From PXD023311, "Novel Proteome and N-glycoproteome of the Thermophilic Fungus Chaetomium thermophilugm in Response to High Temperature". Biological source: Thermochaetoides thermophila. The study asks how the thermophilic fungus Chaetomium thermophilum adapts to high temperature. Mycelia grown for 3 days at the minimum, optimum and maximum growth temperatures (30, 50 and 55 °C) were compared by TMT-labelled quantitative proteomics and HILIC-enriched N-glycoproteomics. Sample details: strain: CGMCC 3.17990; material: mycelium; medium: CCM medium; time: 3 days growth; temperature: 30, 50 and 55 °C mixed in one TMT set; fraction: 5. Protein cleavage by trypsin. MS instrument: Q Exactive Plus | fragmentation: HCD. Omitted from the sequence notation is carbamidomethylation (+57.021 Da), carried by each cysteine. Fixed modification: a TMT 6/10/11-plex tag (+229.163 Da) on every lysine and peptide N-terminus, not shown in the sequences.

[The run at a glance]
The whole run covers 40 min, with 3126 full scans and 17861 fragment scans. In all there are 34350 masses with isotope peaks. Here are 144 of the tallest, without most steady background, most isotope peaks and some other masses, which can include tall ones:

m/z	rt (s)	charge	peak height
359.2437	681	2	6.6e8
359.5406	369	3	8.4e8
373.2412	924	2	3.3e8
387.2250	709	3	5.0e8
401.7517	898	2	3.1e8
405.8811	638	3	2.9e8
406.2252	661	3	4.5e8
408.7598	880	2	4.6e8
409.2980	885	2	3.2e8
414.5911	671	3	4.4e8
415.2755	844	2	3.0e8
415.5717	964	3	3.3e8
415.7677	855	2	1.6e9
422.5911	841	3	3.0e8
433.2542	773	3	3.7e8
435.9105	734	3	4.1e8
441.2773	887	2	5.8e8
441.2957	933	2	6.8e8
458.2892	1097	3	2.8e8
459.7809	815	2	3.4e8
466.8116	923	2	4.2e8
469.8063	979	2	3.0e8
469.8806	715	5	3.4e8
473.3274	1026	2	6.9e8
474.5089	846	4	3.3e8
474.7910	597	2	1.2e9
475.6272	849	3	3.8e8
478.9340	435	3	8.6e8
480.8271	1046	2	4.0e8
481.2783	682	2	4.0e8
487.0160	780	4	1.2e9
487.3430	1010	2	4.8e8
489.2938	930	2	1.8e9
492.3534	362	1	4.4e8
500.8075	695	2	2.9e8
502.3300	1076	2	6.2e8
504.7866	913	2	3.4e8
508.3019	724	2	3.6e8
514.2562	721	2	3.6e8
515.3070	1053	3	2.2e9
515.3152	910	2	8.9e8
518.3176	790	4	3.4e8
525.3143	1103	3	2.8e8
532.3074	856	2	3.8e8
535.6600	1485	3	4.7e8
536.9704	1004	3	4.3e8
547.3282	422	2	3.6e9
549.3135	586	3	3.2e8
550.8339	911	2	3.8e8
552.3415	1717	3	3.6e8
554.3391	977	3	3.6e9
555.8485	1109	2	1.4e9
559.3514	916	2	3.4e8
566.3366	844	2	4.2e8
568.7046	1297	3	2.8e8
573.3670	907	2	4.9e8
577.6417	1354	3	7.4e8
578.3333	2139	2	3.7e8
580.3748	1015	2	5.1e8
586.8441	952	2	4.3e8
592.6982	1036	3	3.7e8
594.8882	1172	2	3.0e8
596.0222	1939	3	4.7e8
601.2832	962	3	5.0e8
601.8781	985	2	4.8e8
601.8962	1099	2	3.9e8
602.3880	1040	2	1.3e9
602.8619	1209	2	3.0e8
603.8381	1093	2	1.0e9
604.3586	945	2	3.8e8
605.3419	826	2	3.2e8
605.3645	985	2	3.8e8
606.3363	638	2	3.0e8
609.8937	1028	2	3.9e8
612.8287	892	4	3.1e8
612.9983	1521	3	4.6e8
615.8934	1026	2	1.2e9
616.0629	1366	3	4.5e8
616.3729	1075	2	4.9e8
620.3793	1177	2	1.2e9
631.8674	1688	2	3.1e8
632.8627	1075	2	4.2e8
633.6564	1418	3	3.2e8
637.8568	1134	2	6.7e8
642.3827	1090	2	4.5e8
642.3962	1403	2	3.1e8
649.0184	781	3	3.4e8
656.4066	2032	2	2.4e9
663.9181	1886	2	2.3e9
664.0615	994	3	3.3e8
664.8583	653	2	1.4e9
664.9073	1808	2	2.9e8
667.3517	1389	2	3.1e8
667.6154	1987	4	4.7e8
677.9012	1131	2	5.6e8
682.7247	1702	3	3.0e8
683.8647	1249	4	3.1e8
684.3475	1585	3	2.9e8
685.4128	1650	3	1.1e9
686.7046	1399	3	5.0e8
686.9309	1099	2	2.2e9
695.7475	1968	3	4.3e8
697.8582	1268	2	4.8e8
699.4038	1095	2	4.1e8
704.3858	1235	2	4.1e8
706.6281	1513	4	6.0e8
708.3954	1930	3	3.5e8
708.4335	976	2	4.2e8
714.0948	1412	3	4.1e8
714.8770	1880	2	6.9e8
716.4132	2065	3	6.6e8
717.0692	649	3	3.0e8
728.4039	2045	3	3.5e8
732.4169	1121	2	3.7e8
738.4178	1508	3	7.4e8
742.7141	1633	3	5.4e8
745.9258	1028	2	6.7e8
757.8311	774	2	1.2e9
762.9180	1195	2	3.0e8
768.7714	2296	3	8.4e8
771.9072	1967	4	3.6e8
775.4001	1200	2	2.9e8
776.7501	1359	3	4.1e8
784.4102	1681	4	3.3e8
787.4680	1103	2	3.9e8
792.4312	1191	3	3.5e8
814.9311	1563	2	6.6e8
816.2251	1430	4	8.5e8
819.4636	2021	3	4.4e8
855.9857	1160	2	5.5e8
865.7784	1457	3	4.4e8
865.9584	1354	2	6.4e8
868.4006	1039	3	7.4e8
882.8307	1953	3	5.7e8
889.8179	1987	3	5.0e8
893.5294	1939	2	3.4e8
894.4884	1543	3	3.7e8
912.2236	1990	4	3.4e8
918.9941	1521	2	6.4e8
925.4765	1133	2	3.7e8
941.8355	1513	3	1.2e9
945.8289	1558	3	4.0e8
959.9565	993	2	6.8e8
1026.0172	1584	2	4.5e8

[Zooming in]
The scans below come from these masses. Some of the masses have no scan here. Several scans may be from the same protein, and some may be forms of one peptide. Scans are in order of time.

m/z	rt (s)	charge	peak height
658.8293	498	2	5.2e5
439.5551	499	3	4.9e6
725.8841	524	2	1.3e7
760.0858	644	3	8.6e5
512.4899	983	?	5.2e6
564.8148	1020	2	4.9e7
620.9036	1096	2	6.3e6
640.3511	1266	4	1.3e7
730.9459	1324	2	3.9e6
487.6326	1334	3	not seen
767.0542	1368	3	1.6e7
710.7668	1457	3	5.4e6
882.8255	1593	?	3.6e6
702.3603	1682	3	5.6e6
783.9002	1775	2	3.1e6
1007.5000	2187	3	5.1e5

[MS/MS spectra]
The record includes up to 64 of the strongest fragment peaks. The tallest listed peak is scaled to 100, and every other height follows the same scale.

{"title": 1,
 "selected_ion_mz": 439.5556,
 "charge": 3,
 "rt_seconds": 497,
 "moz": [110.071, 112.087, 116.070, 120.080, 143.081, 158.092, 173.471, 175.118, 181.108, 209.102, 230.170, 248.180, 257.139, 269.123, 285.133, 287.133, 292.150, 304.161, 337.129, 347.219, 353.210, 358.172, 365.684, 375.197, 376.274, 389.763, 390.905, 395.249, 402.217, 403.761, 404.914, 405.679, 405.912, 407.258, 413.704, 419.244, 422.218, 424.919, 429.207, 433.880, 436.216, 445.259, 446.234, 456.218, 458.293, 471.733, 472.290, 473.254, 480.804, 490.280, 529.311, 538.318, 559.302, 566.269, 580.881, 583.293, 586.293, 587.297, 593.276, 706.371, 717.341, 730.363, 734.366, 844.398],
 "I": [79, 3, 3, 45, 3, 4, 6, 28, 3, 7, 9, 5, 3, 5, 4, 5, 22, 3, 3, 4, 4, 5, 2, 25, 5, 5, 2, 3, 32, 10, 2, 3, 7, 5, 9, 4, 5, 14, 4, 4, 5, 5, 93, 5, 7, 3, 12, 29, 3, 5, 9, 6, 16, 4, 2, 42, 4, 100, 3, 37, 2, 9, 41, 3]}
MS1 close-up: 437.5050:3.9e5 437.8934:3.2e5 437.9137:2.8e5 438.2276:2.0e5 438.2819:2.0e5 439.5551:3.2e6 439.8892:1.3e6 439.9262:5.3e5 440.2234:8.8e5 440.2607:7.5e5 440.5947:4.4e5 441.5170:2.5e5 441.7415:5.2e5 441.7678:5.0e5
Assigned peaks:
175.12,y1
304.16,y2
375.20,y3
446.23,y4
583.29,y5
292.15,y5^2
730.36,y6
365.68,y6^2
844.40,y7
402.22,b2
473.25,b3
587.30,b4
734.37,b5
436.22,b6^2
471.73,b7^2
158.09,y1-NH3
287.13,y2-NH3
358.17,y3-NH3
429.21,y4-NH3
566.27,y5-NH3
413.70,y7-H2O^2
717.34,b5-NH3
445.26,a3
559.30,a4
706.37,a5
433.88,precursor-NH3^3
143.08,int. AA
181.11,int. HA-CO
209.10,int. HA
257.14,int. FH-CO
285.13,int. FH
110.07,imm(H)
112.09,imm(R-NH3)
120.08,imm(F)
230.17,cleaved tag
Proposed sequence: GDANFHAAER
Reliability: 0.99
From: Complex subunit mu-like protein (CTHT_0045100, G0S9A2, Chaetomium thermophilum)

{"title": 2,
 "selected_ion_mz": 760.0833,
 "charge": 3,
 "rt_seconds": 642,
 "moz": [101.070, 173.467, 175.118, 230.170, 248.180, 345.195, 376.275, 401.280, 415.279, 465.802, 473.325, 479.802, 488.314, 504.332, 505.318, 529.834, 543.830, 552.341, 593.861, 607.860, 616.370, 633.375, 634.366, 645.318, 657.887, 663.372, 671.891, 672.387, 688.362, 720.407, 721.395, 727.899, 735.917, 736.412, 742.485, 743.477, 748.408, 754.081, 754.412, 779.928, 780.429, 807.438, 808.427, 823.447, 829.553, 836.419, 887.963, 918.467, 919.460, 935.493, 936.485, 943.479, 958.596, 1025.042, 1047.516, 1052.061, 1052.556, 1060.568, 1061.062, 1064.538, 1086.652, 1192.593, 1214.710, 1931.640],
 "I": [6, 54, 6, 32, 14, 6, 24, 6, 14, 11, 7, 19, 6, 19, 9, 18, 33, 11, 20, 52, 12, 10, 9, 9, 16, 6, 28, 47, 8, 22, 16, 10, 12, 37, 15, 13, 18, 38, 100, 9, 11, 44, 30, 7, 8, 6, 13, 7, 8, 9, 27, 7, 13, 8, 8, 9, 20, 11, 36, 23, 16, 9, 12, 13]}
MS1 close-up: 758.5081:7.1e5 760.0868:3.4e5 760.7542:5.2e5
Assigned peaks:
376.28,y1
504.33,y2
633.38,y3
720.41,y4
807.44,y5
936.49,y6
1064.54,y7
1192.59,y8
829.55,b3
415.28,b3^2
958.60,b4
479.80,b4^2
1086.65,b5
543.83,b5^2
1214.71,b6
607.86,b6^2
671.89,b7^2
736.41,b8^2
779.93,b9^2
823.45,b10^2
887.96,b11^2
918.47,y6-H2O
919.46,y6-NH3
1047.52,y7-NH3
663.37,b7-NH3^2
727.90,b8-NH3^2
943.48,b12-NH3^2
754.08,precursor-H2O^3
754.41,precursor-NH3^3
101.07,imm(Q)
230.17,cleaved tag
780.43,b9^2 M+1
Proposed sequence: KLEEQQQQ(+0.98)SSEQK
Reliability: 0.90
Not ruled out: KLEEQQQ(+0.98)QSSEQK [0.05]
From: Putative chromatin structure remodeling complex protein (CTHT_0037900, G0S882, Chaetomium thermophilum)

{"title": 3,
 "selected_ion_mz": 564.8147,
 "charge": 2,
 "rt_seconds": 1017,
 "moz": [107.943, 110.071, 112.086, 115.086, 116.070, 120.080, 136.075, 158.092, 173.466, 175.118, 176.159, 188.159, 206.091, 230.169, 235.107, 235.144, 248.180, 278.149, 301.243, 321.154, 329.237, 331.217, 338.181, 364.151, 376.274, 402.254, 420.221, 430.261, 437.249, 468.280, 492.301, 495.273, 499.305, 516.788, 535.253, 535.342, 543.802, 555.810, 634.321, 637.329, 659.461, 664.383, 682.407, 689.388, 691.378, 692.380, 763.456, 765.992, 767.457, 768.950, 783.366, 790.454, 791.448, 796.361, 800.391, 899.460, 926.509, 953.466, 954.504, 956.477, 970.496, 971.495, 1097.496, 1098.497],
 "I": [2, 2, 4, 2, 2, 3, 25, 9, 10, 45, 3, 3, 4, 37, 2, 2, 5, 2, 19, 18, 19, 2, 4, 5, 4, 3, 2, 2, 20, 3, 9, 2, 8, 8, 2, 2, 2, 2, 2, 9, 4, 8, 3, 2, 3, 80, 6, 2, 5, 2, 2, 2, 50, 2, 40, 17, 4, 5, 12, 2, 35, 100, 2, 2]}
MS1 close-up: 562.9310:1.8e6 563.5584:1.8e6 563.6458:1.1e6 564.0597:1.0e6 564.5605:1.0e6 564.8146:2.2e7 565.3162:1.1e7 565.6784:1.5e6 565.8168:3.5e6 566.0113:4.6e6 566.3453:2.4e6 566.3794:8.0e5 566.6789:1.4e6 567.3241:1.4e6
Assigned peaks:
175.12,y1
338.18,y2
437.25,y3
637.33,y5
800.39,y6
329.24,b1
492.30,b2
692.38,b4
791.45,b5
954.50,b6
158.09,y1-NH3
321.15,y2-NH3
420.22,y3-NH3
783.37,y6-NH3
301.24,a1
535.34,a3
664.38,a4
763.46,a5
926.51,a6
555.81,precursor-H2O^2
235.11,int. YA
364.15,int. YAE
112.09,imm(R-NH3)
136.08,imm(Y)
230.17,cleaved tag
Proposed sequence: VYAEVYR
Reliability: 0.95
From: Methyltransferase-like protein (CTHT_0058360, G0SCT5, Chaetomium thermophilum)

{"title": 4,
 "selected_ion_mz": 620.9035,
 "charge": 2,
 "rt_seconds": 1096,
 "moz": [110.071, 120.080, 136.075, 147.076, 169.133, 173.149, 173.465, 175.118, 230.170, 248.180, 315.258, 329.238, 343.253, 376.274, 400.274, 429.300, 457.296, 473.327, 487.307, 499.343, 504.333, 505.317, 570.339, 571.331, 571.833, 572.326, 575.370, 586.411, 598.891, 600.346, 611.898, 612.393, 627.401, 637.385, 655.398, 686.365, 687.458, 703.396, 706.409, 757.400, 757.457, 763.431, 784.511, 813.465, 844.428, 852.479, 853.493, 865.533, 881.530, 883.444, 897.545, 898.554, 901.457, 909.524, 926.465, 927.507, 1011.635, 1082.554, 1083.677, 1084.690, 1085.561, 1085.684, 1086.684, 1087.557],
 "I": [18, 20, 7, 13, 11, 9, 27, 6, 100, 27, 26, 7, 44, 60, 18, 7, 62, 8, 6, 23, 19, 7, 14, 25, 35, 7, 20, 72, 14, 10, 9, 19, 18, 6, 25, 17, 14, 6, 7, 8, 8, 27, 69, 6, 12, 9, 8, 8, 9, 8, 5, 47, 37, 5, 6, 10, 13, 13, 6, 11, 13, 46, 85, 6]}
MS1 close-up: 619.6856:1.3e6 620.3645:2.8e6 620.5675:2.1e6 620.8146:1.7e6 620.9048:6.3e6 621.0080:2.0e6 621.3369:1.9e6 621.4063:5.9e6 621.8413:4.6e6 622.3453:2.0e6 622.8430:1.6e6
Assigned peaks:
376.27,y1
586.41,y3
687.46,y4
784.51,y5
898.55,y6
343.25,b1
457.30,b2
655.40,b4
865.53,b6
881.53,y6-NH3
637.39,b4-H2O
315.26,a1
429.30,a2
627.40,a4
611.90,precursor-H2O^2
612.39,precursor-NH3^2
230.17,cleaved tag
Proposed sequence: INPTPLK
Reliability: 0.98
From: Peptide transporter-like protein (CTHT_0062400, G0SE47, Chaetomium thermophilum)
Looks chimeric with: GDGLGGASGPVGMAQK [z=3] - y2 504.33, b4 572.33, y3 575.37, b6 686.37, y4 706.41, b7 757.40, y5 763.43, b8 844.43, b9 901.46

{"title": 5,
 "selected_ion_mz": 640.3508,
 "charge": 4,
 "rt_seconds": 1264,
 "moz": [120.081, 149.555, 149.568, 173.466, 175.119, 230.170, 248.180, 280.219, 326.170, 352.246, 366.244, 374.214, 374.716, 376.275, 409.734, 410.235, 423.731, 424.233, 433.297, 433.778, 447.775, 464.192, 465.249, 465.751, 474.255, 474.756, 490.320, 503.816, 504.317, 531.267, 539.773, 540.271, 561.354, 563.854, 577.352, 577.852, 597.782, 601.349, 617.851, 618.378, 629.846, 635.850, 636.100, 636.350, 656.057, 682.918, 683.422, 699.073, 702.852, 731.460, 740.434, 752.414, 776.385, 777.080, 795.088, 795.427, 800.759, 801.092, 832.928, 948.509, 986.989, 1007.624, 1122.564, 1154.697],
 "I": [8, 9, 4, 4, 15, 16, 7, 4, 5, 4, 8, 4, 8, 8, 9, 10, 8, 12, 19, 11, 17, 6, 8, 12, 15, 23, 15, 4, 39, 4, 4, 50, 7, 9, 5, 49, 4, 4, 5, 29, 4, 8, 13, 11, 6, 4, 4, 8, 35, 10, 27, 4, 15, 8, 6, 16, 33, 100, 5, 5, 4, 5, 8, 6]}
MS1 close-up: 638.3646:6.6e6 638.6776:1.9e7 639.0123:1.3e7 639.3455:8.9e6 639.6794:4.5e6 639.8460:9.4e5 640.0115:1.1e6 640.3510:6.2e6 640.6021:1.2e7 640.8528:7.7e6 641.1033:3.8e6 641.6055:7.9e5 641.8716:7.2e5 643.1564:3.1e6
Assigned peaks:
175.12,y1
464.19,y3
540.27,y6^2
597.78,y7^2
702.85,y9^2
776.39,y10^2
832.93,y11^2
366.24,b3^2
447.78,b4^2
1007.62,b5
504.32,b5^2
1154.70,b6
577.85,b6^2
682.92,b8^2
740.43,b9^2
656.06,b11^3
699.07,b12^3
752.41,b13^3
795.43,b14^3
531.27,y6-H2O^2
635.85,precursor-H2O^4
636.10,precursor-NH3^4
326.17,int. PID
120.08,imm(F)
230.17,cleaved tag
636.35,precursor-NH3^4 M+1
683.42,b8^2 M+1
Proposed sequence: KGSYLFPIDEKECER
Reliability: 0.99
From: Methyltransferase-like protein (CTHT_0058360, G0SCT5, Chaetomium thermophilum)

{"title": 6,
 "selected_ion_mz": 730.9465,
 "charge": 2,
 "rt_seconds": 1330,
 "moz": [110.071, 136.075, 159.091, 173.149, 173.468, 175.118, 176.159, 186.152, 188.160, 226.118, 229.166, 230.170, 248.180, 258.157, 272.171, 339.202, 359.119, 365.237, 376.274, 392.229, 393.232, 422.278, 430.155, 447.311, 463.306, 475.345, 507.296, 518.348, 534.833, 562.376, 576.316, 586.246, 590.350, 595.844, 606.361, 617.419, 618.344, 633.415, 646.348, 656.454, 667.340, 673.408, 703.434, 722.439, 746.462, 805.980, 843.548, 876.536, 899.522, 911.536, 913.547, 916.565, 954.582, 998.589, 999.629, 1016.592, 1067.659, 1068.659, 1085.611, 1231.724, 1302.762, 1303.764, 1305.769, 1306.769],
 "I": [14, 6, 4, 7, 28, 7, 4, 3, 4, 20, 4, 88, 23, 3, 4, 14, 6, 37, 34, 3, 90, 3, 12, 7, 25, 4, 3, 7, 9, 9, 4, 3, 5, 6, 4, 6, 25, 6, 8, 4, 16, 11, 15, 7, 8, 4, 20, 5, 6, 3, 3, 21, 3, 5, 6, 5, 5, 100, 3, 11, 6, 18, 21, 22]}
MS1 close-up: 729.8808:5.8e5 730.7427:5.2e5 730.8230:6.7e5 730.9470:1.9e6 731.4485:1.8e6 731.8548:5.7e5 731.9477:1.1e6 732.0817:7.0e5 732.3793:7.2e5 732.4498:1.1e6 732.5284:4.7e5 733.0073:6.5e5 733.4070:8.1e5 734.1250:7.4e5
Assigned peaks:
376.27,y1
463.31,y2
562.38,y3
633.42,y4
843.55,y6
422.28,y6^2
1068.66,y8
534.83,y8^2
393.23,b1
618.34,b3
899.52,b6
998.59,b7
1085.61,b8
954.58,y7-NH3
365.24,a1
590.35,a3
722.44,precursor-NH3^2
226.12,int. PQ
339.20,int. PQL
606.36,int. PQLPAV
136.08,imm(Y)
230.17,cleaved tag
Proposed sequence: YPQLPAVSK
Reliability: 0.98
From: ribonuclease Z (CTHT_0022280, G0S423, Chaetomium thermophilum)

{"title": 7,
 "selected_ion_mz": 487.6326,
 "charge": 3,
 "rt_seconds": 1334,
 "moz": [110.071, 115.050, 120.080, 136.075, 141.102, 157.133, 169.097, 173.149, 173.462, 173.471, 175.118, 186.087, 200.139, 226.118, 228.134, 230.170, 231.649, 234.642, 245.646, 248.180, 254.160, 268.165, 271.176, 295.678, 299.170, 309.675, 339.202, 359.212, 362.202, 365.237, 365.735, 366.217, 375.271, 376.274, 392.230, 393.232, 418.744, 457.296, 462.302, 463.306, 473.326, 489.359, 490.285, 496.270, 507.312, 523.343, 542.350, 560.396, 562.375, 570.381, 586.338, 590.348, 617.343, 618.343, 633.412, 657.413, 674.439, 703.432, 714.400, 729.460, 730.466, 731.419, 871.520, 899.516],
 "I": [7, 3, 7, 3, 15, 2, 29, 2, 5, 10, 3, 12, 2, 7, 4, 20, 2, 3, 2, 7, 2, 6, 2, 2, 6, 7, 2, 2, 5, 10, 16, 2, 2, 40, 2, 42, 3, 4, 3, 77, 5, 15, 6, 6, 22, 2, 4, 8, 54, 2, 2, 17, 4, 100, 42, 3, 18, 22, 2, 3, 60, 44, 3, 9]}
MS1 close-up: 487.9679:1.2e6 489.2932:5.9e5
The same neutral mass as scan 6, at another charge and at about the same time. Shared peaks include that scan's b1, b3, b6, y1, y2, y3 and y4.
Assigned peaks:
376.27,y1
463.31,y2
562.38,y3
633.41,y4
730.47,y5
365.74,y5^2
393.23,b1
490.29,b2
618.34,b3
899.52,b6
714.40,b4-NH3
365.24,a1
590.35,a3
871.52,a6
141.10,int. PA-CO
169.10,int. PA
226.12,int. PQ
268.17,int. PAV
339.20,int. PQL
136.08,imm(Y)
230.17,cleaved tag
Proposed sequence: YPQLPAVSK
Reliability: 0.99
From: ribonuclease Z (CTHT_0022280, G0S423, Chaetomium thermophilum)

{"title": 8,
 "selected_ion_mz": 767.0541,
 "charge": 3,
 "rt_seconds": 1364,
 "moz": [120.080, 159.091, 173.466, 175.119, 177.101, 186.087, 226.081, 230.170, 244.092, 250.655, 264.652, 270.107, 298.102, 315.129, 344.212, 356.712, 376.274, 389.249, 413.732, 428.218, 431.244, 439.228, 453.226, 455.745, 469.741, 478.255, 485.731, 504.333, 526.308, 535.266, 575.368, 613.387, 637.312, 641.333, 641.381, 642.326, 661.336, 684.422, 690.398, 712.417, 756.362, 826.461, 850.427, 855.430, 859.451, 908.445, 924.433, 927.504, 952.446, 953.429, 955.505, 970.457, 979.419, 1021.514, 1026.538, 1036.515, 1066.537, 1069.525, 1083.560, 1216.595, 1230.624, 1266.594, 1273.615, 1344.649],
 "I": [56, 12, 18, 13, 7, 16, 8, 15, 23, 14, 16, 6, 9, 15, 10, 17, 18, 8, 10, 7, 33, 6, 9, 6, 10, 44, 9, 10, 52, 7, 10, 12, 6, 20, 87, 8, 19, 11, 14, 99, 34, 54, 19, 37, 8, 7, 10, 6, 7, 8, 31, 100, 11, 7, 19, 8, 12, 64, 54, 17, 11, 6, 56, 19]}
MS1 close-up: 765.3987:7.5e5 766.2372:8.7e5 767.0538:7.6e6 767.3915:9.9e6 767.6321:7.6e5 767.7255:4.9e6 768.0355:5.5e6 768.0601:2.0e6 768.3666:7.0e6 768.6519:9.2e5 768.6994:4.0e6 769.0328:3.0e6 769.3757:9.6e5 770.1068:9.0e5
Assigned peaks:
175.12,y1
389.25,y3
526.31,y4
641.33,y5
756.36,y6
855.43,y7
428.22,y7^2
970.46,y8
485.73,y8^2
1069.53,y9
535.27,y9^2
1216.60,y10
1273.62,y11
637.31,y11^2
1344.65,y12
344.21,b1
431.24,b2
641.38,b4
712.42,b5
826.46,b6
955.51,b7
1026.54,b8
1083.56,b9
1230.62,b10
952.45,y8-H2O
953.43,y8-NH3
1066.54,b9-NH3
613.39,a4
684.42,a5
927.50,a7
186.09,int. AN
226.08,int. NE-H2O
244.09,int. NE
315.13,int. ANE
120.08,imm(F)
230.17,cleaved tag
Proposed sequence: NSPLANEAGFVDVDDHTLR
Reliability: 0.99
From: FAD/NAD(P)-binding domain-containing protein (CTHT_0049480, G0SBA1, Chaetomium thermophilum)

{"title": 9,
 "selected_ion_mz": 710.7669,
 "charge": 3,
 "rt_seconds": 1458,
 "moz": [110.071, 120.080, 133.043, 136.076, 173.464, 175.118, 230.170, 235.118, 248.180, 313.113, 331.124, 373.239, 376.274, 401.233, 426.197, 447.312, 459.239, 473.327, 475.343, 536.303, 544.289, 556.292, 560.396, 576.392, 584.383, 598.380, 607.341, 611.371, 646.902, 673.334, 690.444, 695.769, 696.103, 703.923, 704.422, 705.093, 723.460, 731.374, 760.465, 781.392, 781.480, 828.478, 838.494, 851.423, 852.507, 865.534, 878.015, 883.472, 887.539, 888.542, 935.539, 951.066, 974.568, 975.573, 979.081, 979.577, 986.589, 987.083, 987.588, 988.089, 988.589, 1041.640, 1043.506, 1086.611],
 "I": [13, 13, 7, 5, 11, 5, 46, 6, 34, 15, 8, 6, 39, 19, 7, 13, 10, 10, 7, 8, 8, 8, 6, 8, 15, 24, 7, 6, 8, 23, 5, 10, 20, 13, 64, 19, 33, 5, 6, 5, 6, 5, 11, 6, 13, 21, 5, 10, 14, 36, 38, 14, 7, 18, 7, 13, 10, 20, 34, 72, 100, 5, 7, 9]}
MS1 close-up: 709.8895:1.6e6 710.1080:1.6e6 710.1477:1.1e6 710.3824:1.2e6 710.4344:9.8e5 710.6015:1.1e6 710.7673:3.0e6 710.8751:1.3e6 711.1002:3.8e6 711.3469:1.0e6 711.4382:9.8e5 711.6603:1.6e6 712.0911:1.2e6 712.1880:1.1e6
Assigned peaks:
376.27,y1
475.34,y2
576.39,y3
723.46,y4
935.54,y6
703.92,y8^2
760.47,y9^2
865.53,y11^2
401.23,b2
611.37,b4
838.49,b6
598.38,b7^2
646.90,b8^2
704.42,b9^2
828.48,b11^2
878.02,b12^2
373.24,a2
705.09,precursor-NH3^3
120.08,imm(F)
230.17,cleaved tag
Proposed sequence: GNPLLNKPDFTVK
Reliability: 0.99
From: Putative pre-mRNA splicing protein (CTHT_0027480, G0S754, Chaetomium thermophilum)

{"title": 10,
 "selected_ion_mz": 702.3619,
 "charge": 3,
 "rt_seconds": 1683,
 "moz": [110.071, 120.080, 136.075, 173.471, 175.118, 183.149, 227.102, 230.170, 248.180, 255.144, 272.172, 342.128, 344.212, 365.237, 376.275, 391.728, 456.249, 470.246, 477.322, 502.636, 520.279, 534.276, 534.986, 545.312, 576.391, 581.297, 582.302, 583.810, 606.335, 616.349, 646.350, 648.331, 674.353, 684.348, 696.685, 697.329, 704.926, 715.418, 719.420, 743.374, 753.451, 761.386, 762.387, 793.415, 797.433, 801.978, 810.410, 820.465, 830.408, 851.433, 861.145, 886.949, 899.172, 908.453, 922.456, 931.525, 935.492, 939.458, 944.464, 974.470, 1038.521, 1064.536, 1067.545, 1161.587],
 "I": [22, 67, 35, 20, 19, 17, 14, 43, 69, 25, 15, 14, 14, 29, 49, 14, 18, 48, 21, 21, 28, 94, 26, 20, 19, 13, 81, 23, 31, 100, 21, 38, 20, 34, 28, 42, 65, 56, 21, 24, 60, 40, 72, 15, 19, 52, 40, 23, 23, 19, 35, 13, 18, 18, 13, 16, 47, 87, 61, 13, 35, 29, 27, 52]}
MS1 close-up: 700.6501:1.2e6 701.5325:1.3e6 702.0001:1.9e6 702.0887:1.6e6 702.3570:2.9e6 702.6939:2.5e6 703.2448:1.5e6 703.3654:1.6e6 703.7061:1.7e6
Assigned peaks:
175.12,y1
272.17,y2
582.30,y4
697.33,y5
810.41,y6
939.46,y7
1038.52,y8
470.25,b6^2
1067.55,b7
534.28,b7^2
583.81,b8^2
648.33,b9^2
762.39,b11^2
255.14,y2-NH3
646.35,b4-NH3
793.42,b5-NH3
922.46,b6-NH3
908.45,b13-H2O^2
696.69,precursor-NH3^3
120.08,imm(F)
136.08,imm(Y)
230.17,cleaved tag
Proposed sequence: RGGYFEQVEIDFYPR
Reliability: 0.99
From: Methyltransferase-like protein (CTHT_0058360, G0SCT5, Chaetomium thermophilum)

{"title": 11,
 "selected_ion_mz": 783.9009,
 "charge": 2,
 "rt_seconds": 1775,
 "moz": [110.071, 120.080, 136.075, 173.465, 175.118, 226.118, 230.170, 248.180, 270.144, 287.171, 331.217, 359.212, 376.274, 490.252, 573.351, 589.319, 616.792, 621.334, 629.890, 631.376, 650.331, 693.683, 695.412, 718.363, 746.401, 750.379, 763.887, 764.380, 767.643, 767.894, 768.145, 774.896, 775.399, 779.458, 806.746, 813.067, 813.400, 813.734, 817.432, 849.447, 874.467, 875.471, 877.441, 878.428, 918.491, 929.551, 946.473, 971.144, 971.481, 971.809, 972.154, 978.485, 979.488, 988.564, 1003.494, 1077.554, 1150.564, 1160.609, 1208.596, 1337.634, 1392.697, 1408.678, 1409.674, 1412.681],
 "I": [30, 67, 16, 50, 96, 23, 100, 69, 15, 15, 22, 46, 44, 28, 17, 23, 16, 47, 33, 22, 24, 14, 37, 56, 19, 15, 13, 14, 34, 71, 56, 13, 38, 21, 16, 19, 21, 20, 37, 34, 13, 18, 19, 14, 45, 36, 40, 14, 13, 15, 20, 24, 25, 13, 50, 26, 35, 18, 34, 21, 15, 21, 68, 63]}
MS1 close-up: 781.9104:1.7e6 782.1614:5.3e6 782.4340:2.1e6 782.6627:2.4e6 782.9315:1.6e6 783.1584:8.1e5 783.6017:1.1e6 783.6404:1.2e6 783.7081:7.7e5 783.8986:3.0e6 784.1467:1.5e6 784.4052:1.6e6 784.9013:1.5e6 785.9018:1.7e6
Assigned peaks:
175.12,y1
621.33,y5
750.38,y6
849.45,y7
978.49,y8
1077.55,y9
1208.60,y10
359.21,b1
490.25,b2
589.32,b3
718.36,b4
817.43,b5
946.47,b6
1003.49,b7
1150.56,b8
1392.70,b10
331.22,a1
774.90,precursor-H2O^2
120.08,imm(F)
230.17,cleaved tag
979.49,y8 M+1
Proposed sequence: EMVEVEGFLER
Reliability: 0.99
From: Complex subunit mu-like protein (CTHT_0045100, G0S9A2, Chaetomium thermophilum)

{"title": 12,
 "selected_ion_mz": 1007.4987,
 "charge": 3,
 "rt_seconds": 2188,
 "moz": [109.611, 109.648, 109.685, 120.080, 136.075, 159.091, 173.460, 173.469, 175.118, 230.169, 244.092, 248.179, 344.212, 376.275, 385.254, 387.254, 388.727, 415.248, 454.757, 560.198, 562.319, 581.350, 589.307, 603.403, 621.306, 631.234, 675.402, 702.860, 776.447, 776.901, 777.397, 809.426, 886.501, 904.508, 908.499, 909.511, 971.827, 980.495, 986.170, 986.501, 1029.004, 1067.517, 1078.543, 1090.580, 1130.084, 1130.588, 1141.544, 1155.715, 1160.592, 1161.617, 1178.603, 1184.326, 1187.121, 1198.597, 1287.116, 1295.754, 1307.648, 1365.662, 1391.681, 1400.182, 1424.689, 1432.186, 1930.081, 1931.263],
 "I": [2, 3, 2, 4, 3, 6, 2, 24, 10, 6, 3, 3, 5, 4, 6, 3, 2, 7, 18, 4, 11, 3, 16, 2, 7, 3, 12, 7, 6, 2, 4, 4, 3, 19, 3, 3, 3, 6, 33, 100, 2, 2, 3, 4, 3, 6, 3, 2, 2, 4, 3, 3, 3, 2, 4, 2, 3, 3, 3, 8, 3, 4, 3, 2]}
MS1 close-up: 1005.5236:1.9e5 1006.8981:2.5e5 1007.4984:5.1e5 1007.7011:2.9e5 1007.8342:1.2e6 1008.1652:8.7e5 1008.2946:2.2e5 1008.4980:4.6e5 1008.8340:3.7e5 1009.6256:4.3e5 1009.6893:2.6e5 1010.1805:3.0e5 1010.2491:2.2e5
Assigned peaks:
175.12,y1
385.25,y3
908.50,y7
454.76,y7^2
621.31,y10^2
344.21,b1
415.25,b2
562.32,b3
675.40,b4
776.45,b5
904.51,b6
1090.58,b7
1161.62,b8
581.35,y5-NH3
589.31,y10-CH4SO^2
886.50,b6-H2O
387.25,a2
986.17,precursor-CH4SO^3
120.08,imm(F)
136.08,imm(Y)
159.09,imm(W)
230.17,cleaved tag
986.50,precursor-CH4SO^3 M+1
Proposed sequence: NAFITQWANELFDAM(+15.99)DYFGRPLR
Reliability: 0.99
From: Methyltransferase-like protein (CTHT_0058360, G0SCT5, Chaetomium thermophilum)

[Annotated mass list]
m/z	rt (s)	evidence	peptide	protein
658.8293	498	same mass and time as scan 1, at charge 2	GDANFHAAER	Complex subunit mu-like protein (G0S9A2)
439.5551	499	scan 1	GDANFHAAER	Complex subunit mu-like protein (G0S9A2)
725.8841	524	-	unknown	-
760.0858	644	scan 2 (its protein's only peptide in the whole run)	KLEEQQQQ(+0.98)SSEQK (site uncertain)	Putative chromatin structure remodeling complex protein (G0S882) (rests on one peptide)
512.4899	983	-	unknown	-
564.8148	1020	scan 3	VYAEVYR	Methyltransferase-like protein (G0SCT5)
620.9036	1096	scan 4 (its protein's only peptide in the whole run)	INPTPLK	Peptide transporter-like protein (G0SE47) (rests on one peptide)
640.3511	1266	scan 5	KGSYLFPIDEKECER	Methyltransferase-like protein (G0SCT5)
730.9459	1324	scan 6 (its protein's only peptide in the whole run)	YPQLPAVSK	ribonuclease Z (G0S423) (rests on one peptide)
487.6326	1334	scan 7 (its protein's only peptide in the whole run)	YPQLPAVSK	ribonuclease Z (G0S423) (rests on one peptide)
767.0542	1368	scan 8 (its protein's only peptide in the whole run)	NSPLANEAGFVDVDDHTLR	FAD/NAD(P)-binding domain-containing protein (G0SBA1) (rests on one peptide)
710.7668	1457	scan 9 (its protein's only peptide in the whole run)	GNPLLNKPDFTVK	Putative pre-mRNA splicing protein (G0S754) (rests on one peptide)
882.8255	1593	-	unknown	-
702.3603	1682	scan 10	RGGYFEQVEIDFYPR	Methyltransferase-like protein (G0SCT5)
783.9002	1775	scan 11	EMVEVEGFLER	Complex subunit mu-like protein (G0S9A2)
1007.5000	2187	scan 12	NAFITQWANELFDAM(+15.99)DYFGRPLR	Methyltransferase-like protein (G0SCT5)

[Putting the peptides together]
- Scans 1 and 11: 2 peptides of Complex subunit mu-like protein (CTHT_0045100, G0S9A2, Chaetomium thermophilum). These scans cover residues 136-146 and 401-410 of its 552 residues.
- Scans 3, 5, 10 and 12: 4 peptides of Methyltransferase-like protein (CTHT_0058360, G0SCT5, Chaetomium thermophilum). These scans cover residues 35-49, 154-160, 164-178 and 187-209 of its 301 residues.